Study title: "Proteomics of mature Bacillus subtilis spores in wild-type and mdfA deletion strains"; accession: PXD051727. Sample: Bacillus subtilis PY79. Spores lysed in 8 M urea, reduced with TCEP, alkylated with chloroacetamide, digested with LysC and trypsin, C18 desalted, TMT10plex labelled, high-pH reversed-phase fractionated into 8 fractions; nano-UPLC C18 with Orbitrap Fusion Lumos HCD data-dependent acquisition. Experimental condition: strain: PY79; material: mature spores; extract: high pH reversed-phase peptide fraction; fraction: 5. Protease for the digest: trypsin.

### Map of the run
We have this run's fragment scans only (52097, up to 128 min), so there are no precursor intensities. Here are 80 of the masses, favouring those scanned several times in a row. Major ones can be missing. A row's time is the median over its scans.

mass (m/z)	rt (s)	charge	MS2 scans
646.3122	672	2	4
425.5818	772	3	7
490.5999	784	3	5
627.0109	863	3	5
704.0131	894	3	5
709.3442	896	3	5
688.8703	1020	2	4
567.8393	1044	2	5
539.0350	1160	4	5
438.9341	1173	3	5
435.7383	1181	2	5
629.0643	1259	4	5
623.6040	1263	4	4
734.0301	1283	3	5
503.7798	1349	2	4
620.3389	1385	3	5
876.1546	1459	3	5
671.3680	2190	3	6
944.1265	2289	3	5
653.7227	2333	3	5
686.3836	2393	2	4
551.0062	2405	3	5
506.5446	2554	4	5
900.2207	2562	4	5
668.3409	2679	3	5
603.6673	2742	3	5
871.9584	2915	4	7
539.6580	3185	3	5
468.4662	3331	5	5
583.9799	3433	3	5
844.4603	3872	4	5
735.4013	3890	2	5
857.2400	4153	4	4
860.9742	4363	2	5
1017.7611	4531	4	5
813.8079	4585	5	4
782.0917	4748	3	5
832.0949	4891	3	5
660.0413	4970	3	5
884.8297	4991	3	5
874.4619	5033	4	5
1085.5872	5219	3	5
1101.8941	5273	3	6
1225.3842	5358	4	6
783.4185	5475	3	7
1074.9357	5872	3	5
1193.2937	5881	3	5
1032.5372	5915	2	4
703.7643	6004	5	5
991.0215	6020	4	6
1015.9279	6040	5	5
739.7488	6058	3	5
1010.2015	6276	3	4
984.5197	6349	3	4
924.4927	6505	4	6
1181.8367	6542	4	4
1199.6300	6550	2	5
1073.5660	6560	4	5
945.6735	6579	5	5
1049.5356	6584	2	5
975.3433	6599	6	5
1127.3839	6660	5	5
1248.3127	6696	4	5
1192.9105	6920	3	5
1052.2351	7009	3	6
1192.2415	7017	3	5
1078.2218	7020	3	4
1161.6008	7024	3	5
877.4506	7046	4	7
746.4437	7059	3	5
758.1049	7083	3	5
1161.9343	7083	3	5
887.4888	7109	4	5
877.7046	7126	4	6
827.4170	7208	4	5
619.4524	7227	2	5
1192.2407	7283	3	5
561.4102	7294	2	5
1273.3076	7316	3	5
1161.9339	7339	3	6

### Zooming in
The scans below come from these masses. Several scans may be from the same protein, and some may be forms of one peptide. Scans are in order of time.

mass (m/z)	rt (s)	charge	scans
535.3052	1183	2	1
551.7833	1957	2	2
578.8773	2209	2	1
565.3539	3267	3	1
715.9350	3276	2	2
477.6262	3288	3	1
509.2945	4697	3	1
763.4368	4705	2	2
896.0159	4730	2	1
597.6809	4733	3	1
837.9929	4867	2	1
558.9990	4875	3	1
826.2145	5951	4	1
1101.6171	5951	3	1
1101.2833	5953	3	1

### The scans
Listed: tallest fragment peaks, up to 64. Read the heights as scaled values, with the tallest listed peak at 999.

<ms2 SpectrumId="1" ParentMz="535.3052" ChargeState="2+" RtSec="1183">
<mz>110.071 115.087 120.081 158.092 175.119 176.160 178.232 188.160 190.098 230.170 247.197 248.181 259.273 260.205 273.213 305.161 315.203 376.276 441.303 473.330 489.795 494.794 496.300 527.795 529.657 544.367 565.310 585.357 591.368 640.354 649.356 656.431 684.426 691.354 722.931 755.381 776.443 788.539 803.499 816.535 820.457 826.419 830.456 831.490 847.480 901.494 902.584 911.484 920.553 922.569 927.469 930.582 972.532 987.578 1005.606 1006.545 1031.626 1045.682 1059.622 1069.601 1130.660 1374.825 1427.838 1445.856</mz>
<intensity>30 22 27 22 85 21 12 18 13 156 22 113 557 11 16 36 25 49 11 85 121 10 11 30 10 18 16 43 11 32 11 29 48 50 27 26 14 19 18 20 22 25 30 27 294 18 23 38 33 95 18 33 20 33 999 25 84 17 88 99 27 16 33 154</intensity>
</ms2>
Peak assignments:
ion	m/z
Imm-F	120.081
y1-NH3+	158.092
y1+	175.119
intact tag	230.170
y2-NH3+	305.161
b2-CH4SO+	441.303
y5+	565.310
b4-CH4SO+	585.357
b4+	649.356
b5-CH4SO+	684.426
b6-CH4SO+	831.490
y6+	922.569
precursor+	1069.601
Sequences that fit: {"M[Oxidation]K[TMT6plex]GSVFR": "likely, 80%", "anything else": "unlikely, 20%"}

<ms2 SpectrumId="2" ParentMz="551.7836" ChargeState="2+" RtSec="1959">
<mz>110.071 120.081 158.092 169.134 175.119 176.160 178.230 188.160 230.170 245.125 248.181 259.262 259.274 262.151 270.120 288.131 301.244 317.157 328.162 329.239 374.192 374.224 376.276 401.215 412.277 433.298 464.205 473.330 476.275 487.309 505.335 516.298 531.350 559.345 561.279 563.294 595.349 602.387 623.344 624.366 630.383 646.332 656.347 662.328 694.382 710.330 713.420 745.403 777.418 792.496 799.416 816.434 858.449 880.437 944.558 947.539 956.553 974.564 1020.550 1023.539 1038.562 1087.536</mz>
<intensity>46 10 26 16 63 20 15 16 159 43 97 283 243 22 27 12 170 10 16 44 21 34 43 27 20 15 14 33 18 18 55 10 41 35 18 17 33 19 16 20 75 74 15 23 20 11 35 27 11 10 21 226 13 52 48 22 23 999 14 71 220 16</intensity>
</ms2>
Peak assignments:
ion	m/z
Imm-F	120.081
y1-NH3+	158.092
y1+	175.119
intact tag	230.170
y2-NH3+	245.125
y2+	262.151
a1+	301.244
b1+	329.239
b2-CH4SO+	412.277
b2+	476.275
b3-CH4SO+	559.345
y5-CH4SO+	563.294
a3+	595.349
b3+	623.344
b4-CH4SO+	630.383
b4+	694.382
y6-CH4SO+	710.330
b5-CH4SO+	777.418
Sequences that fit: {"[TMT6plex]-VM[Oxidation]FAM[Oxidation]SR": "probable, 90%"}

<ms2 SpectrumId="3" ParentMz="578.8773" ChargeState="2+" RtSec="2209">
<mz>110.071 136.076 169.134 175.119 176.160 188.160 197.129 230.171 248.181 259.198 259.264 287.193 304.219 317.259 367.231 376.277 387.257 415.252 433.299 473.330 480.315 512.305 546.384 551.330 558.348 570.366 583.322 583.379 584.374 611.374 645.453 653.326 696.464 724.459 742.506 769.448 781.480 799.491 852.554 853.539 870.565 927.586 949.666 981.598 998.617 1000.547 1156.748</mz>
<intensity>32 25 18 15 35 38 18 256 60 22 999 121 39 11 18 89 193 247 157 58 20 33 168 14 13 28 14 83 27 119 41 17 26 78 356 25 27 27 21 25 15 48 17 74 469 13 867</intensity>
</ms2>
Peak assignments:
ion	m/z
intact tag	230.171
a1+	259.198
b1+	287.193
y1+	376.277
a2+	387.257
b2+	415.252
y2+	433.299
b3+	512.305
y3+	546.384
precursor-NH3++	570.366
a4+	583.379
b4+	611.374
y4+	645.453
a5+	696.464
b5+	724.459
y5+	742.506
b6+	781.480
y6-NH3+	853.539
y6+	870.565
precursor+	1156.748
Sequences that fit: {"[TMT6plex]-GQPVLGK[TMT6plex]": "confident, 99%"}

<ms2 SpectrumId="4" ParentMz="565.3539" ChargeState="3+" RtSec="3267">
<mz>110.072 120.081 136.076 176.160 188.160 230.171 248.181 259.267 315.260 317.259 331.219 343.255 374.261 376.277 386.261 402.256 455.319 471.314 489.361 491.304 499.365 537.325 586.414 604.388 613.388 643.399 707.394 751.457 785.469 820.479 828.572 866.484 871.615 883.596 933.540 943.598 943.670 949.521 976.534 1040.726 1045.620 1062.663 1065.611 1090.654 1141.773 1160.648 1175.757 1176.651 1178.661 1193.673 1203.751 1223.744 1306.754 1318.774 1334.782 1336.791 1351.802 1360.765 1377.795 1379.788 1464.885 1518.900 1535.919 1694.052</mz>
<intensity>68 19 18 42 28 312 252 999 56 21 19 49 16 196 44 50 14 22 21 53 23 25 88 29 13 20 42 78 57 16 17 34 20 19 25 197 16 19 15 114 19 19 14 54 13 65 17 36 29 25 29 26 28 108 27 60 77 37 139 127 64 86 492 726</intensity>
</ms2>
Peak assignments:
ion	m/z
Imm-F	120.081
intact tag	230.171
a1+	315.260
b1+	343.255
y1+	376.277
b2+	471.314
y2+	491.304
b5-NH3++	537.325
y3+	604.388
y4+	751.457
b3+	828.572
y5+	866.484
b4+	943.598
a6+	1175.757
b6+	1203.751
y6+	1223.744
b7+	1318.774
y7-NH3+	1334.782
y7+	1351.802
precursor+	1694.052
Sequences that fit: {"[TMT6plex]-IQK[TMT6plex]DFIDK[TMT6plex]": "confident, 99%"}

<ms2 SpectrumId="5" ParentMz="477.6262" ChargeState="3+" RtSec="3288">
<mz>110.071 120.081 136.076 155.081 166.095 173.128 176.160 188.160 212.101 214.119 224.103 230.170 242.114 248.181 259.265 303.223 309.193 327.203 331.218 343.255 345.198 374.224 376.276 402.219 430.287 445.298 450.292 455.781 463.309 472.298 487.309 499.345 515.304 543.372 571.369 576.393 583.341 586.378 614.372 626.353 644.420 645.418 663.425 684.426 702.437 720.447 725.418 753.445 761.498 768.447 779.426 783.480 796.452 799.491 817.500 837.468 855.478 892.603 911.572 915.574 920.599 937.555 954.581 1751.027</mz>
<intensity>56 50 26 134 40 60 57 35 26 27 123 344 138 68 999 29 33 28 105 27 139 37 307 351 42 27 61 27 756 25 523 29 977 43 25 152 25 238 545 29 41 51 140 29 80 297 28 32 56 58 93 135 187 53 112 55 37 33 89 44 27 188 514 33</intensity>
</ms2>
Peak assignments:
ion	m/z
int PG	155.081
int PGS-H2O	224.103
intact tag	230.170
int PGS	242.114
b1+	345.198
a2+	374.224
y1+	376.276
b2+	402.219
y2-H2O+	445.298
y2+	463.309
a3+	487.309
b3+	515.304
y3+	576.393
a4+	586.378
b4+	614.372
y4-H2O+	645.418
y4+	663.425
y5-H2O+	702.437
y5+	720.447
b6+	768.447
y6-H2O+	799.491
y6+	817.500
b7-H2O+	837.468
b7+	855.478
Sequences that fit: {"[TMT6plex]-DGLVPGSLSK[TMT6plex]": "confident, 99%"}

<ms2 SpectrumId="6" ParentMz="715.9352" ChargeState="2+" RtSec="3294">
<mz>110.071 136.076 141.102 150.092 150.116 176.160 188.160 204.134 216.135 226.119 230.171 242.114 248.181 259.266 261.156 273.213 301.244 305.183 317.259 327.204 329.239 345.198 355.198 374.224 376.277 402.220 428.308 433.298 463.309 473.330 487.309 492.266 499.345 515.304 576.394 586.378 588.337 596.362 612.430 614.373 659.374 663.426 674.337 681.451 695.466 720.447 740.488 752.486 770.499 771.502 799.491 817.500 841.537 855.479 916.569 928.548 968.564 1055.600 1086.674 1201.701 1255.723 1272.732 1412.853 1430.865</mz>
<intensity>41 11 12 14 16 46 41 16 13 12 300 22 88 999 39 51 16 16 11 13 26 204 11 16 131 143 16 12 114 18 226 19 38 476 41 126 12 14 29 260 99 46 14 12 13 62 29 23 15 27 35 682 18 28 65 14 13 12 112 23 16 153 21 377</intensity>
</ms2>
Same neutral mass as scan 5, in a different charge state and at about the same time. Recurring here: that scan's b4+, b7+, y1+, y2+, y3+, y4+, y5+ and y6+.
Peak assignments:
ion	m/z
intact tag	230.171
int PGS	242.114
b1+	345.198
int PGSL	355.198
a2+	374.224
y1+	376.277
b2+	402.220
y2+	463.309
a3+	487.309
b3+	515.304
y3+	576.394
a4+	586.378
b4-H2O+	596.362
b4+	614.373
y4+	663.426
y5+	720.447
y6-H2O+	799.491
y6+	817.500
b7+	855.479
y7+	916.569
b8+	968.564
b9+	1055.600
y9+	1086.674
precursor+	1430.865
Sequences that fit: {"[TMT6plex]-DGLVPGSLSK[TMT6plex]": "confident, 99%"}

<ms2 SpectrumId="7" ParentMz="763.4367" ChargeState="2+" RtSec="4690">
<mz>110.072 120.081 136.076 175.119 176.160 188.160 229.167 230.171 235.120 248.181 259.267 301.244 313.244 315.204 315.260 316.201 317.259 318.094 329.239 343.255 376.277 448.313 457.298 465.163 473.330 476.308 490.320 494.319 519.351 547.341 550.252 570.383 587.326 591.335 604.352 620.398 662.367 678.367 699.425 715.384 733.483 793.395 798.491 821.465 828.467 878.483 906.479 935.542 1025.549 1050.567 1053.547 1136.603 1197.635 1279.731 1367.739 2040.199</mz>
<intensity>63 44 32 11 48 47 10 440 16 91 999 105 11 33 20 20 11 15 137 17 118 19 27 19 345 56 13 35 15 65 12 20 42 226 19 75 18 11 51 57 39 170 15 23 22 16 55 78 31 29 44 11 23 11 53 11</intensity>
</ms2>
Peak assignments:
ion	m/z
Imm-F	120.081
intact tag	230.171
a1+	301.244
int N[Deamidated]SD	318.094
b1+	329.239
y1+	376.277
a2+	448.313
int FN[Deamidated]SD	465.163
y2+	473.330
b2+	476.308
b3+	591.335
y3+	620.398
b4+	678.367
y4+	733.483
b5+	793.395
a6+	878.483
b6+	906.479
y6+	935.542
a7+	1025.549
y7+	1050.567
b7+	1053.547
y8+	1197.635
Sequences that fit: {"[TMT6plex]-VFN[Deamidated]SDIFPK[TMT6plex]": "confident, 99%"}

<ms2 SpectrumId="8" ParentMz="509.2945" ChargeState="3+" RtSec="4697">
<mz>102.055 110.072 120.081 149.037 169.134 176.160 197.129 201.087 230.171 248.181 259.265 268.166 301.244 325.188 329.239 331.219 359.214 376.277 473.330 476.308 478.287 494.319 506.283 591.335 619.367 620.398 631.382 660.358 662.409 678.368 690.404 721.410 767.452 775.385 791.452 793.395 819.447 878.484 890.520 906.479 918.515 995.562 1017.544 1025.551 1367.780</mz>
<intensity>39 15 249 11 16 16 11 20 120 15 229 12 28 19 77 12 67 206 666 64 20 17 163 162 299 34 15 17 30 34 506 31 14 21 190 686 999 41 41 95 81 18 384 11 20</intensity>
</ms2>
Same neutral mass as scan 7, in a different charge state and at about the same time. The peaks in common include that scan's b2+, b3+, b4+, b5+, b6+, y1+, y2+ and y3+.
Peak assignments:
ion	m/z
Imm-F	120.081
intact tag	230.171
a1+	301.244
b1+	329.239
y1+	376.277
y2+	473.330
b2+	476.308
b3+	591.335
y3+	620.398
b4-H2O+	660.358
b4+	678.368
b5-H2O+	775.385
b5+	793.395
a6+	878.484
b6+	906.479
y6-NH3+	918.515
Sequences that fit: {"[TMT6plex]-VFN[Deamidated]SDIFPK[TMT6plex]": "confident, 99%"}

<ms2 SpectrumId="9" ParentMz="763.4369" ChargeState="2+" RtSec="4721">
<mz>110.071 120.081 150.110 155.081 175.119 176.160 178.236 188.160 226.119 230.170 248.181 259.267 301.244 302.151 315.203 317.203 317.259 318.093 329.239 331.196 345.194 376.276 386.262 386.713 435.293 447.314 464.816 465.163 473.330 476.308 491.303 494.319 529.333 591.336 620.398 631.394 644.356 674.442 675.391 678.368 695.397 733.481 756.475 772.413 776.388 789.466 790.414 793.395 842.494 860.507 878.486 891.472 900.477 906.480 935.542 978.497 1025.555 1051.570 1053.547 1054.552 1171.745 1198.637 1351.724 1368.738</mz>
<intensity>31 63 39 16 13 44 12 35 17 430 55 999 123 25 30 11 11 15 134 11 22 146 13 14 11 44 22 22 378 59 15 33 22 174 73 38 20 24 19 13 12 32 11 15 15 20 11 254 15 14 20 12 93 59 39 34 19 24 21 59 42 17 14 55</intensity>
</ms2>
The same precursor as scan 7. Recurring here: scan 7's b5+, b6+, b7+, y1+, y2+, y3+, y4+ and y6+.
Peak assignments:
ion	m/z
Imm-F	120.081
intact tag	230.170
a1+	301.244
int N[Deamidated]SD	318.093
b1+	329.239
y1+	376.276
int FN[Deamidated]SD	465.163
y2+	473.330
b2+	476.308
b3+	591.336
y3+	620.398
b4+	678.368
y4+	733.481
b5+	793.395
a6+	878.486
b6+	906.480
y6+	935.542
a7+	1025.555
b7+	1053.547
Sequences that fit: {"[TMT6plex]-VFN[Deamidated]SDIFPK[TMT6plex]": "confident, 99%"}

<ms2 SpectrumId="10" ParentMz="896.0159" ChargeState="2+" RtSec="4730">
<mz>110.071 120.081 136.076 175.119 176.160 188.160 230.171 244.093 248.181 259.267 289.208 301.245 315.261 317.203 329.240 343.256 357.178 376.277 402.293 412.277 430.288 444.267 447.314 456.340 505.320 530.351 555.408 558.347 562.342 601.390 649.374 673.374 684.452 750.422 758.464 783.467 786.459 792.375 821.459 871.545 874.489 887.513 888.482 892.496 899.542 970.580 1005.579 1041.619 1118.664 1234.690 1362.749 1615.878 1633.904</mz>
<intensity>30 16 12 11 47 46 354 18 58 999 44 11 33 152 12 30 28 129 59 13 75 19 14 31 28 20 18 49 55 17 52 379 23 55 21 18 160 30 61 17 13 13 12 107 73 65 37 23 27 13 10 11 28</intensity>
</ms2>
Peak assignments:
ion	m/z
intact tag	230.171
int QD	244.093
a1+	289.208
b1+	317.203
int IQD	357.178
y1+	376.277
a2+	402.293
b2-H2O+	412.277
b2+	430.288
y2+	505.320
a3+	530.351
b3+	558.347
y3+	562.342
y4+	649.374
b4+	673.374
y5+	750.422
a5+	758.464
b5+	786.459
y6+	821.459
a6+	871.545
y7-H2O+	874.489
precursor-NH3++	887.513
y7+	892.496
b6+	899.542
b7+	970.580
y8+	1005.579
b8+	1041.619
y9+	1118.664
Sequences that fit: {"[TMT6plex]-SIQDLIAATSGEK[TMT6plex]": "confident, 99%"}

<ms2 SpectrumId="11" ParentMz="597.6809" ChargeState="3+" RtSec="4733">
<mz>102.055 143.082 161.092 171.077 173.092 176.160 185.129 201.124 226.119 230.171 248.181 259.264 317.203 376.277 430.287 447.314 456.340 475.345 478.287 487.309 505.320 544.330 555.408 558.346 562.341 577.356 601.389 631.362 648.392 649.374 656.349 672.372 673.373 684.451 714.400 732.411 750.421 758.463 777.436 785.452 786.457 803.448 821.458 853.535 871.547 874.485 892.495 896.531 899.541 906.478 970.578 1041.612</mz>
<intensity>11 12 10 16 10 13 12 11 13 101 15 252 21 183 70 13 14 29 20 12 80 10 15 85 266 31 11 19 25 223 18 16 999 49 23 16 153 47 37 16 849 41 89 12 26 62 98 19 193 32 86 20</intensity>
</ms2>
The same neutral mass as scan 10, in a different charge state and at about the same time. The peaks in common include that scan's b8+, y1+, y2+, y3+, y4+, y5+, y6+ and y7+.
Peak assignments:
ion	m/z
Imm-E	102.055
int AA	143.082
int AT	173.092
int IA	185.129
intact tag	230.171
b1+	317.203
y1+	376.277
b2+	430.287
y2-H2O+	487.309
y2+	505.320
y3-H2O+	544.330
b3+	558.346
y3+	562.341
y4-H2O+	631.362
y4+	649.374
b4-NH3+	656.349
y11-H2O++	672.372
b4+	673.373
y5-H2O+	732.411
y5+	750.421
a5+	758.463
b5+	786.457
y6-H2O+	803.448
y6+	821.458
a6+	871.547
y7-H2O+	874.485
y7+	892.495
b6+	899.541
b7+	970.578
b8+	1041.612
Sequences that fit: {"[TMT6plex]-SIQDLIAATSGEK[TMT6plex]": "confident, 99%"}

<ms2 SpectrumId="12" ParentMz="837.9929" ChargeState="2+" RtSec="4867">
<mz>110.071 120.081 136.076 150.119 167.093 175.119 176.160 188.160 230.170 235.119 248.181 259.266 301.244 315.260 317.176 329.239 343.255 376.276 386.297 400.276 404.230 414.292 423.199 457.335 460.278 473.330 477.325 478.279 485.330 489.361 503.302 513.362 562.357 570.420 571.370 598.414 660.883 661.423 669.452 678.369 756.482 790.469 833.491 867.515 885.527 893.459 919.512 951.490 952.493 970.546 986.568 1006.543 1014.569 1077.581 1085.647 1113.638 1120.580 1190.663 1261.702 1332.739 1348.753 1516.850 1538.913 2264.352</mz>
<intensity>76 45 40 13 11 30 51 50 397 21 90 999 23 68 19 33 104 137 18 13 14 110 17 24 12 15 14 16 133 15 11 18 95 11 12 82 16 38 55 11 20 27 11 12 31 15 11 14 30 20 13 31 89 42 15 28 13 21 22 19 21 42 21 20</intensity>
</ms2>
Peak assignments:
ion	m/z
intact tag	230.170
a1+	315.260
b1+	343.255
y1+	376.276
a2+	386.297
b2+	414.292
a3+	457.335
b3+	485.330
y2+	562.357
a4+	570.420
b4+	598.414
y3+	661.423
b5+	669.452
b6+	756.482
y4+	790.469
b7-H2O+	867.515
b7+	885.527
y5+	919.512
a8+	986.568
y6+	1006.543
b8+	1014.569
y7+	1077.581
a9+	1085.647
b9+	1113.638
y8+	1190.663
y9+	1261.702
y10+	1332.739
Sequences that fit: {"[TMT6plex]-LAALASEEVWK[TMT6plex]": "confident, 99%"}

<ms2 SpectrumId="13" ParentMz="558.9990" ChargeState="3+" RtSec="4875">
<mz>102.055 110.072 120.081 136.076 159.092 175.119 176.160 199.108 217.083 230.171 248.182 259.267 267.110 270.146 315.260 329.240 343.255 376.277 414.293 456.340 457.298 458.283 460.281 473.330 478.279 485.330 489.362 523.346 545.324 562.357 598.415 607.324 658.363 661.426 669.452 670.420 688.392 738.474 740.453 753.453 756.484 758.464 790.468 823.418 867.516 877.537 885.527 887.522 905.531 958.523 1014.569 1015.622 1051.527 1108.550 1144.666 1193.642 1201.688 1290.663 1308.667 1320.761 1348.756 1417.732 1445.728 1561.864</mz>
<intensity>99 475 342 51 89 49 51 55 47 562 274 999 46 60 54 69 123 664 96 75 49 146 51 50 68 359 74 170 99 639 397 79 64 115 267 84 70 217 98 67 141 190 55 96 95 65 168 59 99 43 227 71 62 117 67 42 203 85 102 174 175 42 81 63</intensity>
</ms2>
Same neutral mass as scan 12, at another charge and at about the same time. Shared peaks include scan 12's b5+, b6+, b7+, b8+, y1+, y2+, y3+ and y4+.
Peak assignments:
ion	m/z
Imm-E	102.055
Imm-W	159.092
intact tag	230.171
a1+	315.260
b1+	343.255
y1+	376.277
b2+	414.293
b3+	485.330
y2+	562.357
b4+	598.415
y10-NH3++	658.363
y3+	661.426
b5+	669.452
b6-H2O+	738.474
b6+	756.484
y4+	790.468
b7-H2O+	867.516
b7+	885.527
b8+	1014.569
Sequences that fit: {"[TMT6plex]-LAALASEEVWK[TMT6plex]": "confident, 99%"}

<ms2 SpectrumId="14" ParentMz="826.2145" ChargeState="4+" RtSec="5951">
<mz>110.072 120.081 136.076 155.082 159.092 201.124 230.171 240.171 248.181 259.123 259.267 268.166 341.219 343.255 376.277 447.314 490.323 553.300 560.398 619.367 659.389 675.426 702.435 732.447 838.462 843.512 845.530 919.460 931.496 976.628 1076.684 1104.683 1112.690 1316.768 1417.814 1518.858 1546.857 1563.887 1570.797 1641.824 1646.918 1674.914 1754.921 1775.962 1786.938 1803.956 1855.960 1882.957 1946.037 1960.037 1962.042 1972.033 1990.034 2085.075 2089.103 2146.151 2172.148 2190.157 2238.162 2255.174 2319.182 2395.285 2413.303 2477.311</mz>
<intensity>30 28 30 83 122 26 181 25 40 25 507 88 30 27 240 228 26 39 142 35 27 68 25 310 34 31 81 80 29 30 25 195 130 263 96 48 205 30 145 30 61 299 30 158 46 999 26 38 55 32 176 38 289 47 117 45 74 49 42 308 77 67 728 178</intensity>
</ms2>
Peak assignments:
ion	m/z
Imm-F	120.081
int PG	155.082
Imm-W	159.092
int VT	201.124
intact tag	230.171
int PGL	268.166
int GLLG	341.219
b1+	343.255
y1+	376.277
y2+	447.314
b2+	490.323
int PGLLGD	553.300
y3+	560.398
b3+	619.367
y4+	675.426
y5+	732.447
y6+	845.530
b4+	976.628
a5+	1076.684
b5+	1104.683
y9+	1112.690
b7+	1316.768
b8+	1417.814
a9+	1518.858
b9+	1546.857
a10+	1646.918
b10+	1674.914
a11+	1775.962
b11-NH3+	1786.938
b11+	1803.956
a12+	1962.042
b12-H2O+	1972.033
b12+	1990.034
b13+	2089.103
b14-H2O+	2172.148
b14+	2190.157
Sequences that fit: {"[TMT6plex]-LFEK[TMT6plex]QPDTEQEWVTPGLLGDLAK[TMT6plex]": "confident, 99%"}

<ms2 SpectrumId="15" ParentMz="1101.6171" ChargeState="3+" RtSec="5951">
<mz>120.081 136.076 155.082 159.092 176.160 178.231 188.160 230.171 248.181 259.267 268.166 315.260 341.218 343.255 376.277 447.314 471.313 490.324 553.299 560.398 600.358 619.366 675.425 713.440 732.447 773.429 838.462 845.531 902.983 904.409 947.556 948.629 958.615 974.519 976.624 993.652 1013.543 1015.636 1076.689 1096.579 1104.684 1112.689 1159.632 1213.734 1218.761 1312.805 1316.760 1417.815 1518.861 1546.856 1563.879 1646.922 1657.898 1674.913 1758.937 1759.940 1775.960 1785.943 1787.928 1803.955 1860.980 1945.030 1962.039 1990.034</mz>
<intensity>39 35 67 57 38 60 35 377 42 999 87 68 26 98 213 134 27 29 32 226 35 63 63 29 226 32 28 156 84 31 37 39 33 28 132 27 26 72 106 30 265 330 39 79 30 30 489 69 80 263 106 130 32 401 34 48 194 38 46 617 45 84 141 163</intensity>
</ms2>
Peak assignments:
ion	m/z
Imm-F	120.081
int PG	155.082
Imm-W	159.092
intact tag	230.171
int PGL	268.166
a1+	315.260
int GLLG	341.218
b1+	343.255
y1+	376.277
y2+	447.314
b2+	490.324
int PGLLGD	553.299
y3+	560.398
b3+	619.366
y4+	675.425
y5+	732.447
y6+	845.531
a4+	948.629
y7+	958.615
b4+	976.624
y8+	1015.636
a5+	1076.689
b5+	1104.684
y9+	1112.689
y10+	1213.734
y11+	1312.805
b7+	1316.760
b8+	1417.815
a9+	1518.861
b9+	1546.856
a10+	1646.922
b10-NH3+	1657.898
b10+	1674.913
a11+	1775.960
b11-H2O+	1785.943
b11+	1803.955
a12+	1962.039
b12+	1990.034
Sequences that fit: {"[TMT6plex]-LFEK[TMT6plex]QPDTEQEWVTPGLLGDLAK[TMT6plex] via the M+1 peak": "confident, 99%"}

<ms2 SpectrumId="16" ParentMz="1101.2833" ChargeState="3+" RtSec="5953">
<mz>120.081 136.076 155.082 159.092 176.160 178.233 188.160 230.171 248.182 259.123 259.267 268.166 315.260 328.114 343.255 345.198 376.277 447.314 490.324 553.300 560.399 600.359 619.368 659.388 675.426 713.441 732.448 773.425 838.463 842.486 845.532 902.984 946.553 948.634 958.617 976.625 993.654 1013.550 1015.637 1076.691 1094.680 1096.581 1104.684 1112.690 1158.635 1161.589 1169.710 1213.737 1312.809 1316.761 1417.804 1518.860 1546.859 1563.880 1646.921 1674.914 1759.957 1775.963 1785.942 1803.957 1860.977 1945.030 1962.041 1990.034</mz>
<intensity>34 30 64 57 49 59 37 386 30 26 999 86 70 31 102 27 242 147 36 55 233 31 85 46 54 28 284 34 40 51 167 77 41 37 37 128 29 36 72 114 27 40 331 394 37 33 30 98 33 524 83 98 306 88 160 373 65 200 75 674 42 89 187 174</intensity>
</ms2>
Same neutral mass as scan 14, at another charge and at about the same time. Shared peaks include that scan's b12+, y1+, y2+, y3+, y4+, y5+, y6+ and y9+.
Peak assignments:
ion	m/z
Imm-F	120.081
int PG	155.082
Imm-W	159.092
intact tag	230.171
int PGL	268.166
a1+	315.260
b1+	343.255
y1+	376.277
y2+	447.314
b2+	490.324
int PGLLGD	553.300
y3+	560.399
b3+	619.368
y4+	675.426
y5+	732.448
y6+	845.532
a4+	948.634
y7+	958.617
b4+	976.625
y8+	1015.637
a5+	1076.691
y9-H2O+	1094.680
b5+	1104.684
y9+	1112.690
y10+	1213.737
y11+	1312.809
b7+	1316.761
b8+	1417.804
a9+	1518.860
b9+	1546.859
a10+	1646.921
b10+	1674.914
a11+	1775.963
b11-H2O+	1785.942
b11+	1803.957
a12+	1962.041
b12+	1990.034
Sequences that fit: {"[TMT6plex]-LFEK[TMT6plex]QPDTEQEWVTPGLLGDLAK[TMT6plex]": "confident, 99%"}

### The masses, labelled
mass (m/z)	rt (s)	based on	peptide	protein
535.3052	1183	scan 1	M[Oxidation]K[TMT6plex]GSVFR (uncertain)	bcaP, if the peptide is right
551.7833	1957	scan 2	[TMT6plex]-VM[Oxidation]FAM[Oxidation]SR	bcaP
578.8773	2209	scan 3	[TMT6plex]-GQPVLGK[TMT6plex]	bdbD
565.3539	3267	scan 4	[TMT6plex]-IQK[TMT6plex]DFIDK[TMT6plex]	bdbD
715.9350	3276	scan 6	[TMT6plex]-DGLVPGSLSK[TMT6plex]	bcaP
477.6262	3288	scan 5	[TMT6plex]-DGLVPGSLSK[TMT6plex]	bcaP
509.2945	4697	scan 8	[TMT6plex]-VFN[Deamidated]SDIFPK[TMT6plex]	bdbD
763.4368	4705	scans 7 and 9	[TMT6plex]-VFN[Deamidated]SDIFPK[TMT6plex]	bdbD
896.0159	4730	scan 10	[TMT6plex]-SIQDLIAATSGEK[TMT6plex]	bcaP
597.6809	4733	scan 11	[TMT6plex]-SIQDLIAATSGEK[TMT6plex]	bcaP
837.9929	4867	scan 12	[TMT6plex]-LAALASEEVWK[TMT6plex]	bdbD
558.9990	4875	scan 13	[TMT6plex]-LAALASEEVWK[TMT6plex]	bdbD
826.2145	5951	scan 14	[TMT6plex]-LFEK[TMT6plex]QPDTEQEWVTPGLLGDLAK[TMT6plex]	bdbD
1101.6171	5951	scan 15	[TMT6plex]-LFEK[TMT6plex]QPDTEQEWVTPGLLGDLAK[TMT6plex] via the M+1 peak	bdbD
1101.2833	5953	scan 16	[TMT6plex]-LFEK[TMT6plex]QPDTEQEWVTPGLLGDLAK[TMT6plex]	bdbD

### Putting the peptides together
- Scans 2, 5, 6, 10 and 11: 3 peptides of Branched-chain amino acid permease BcaP (bcaP, O07576). These scans cover residues 10-22 and 331-347 of its 465 residues. Scan 1 may belong here too.
- Scans 3, 4, 7, 8, 9, 12, 13, 14, 15 and 16: 5 peptides of Disulfide bond formation protein D (bdbD, O32218). These scans cover residues 48-54, 74-90, 109-119 and 132-154 of its 222 residues.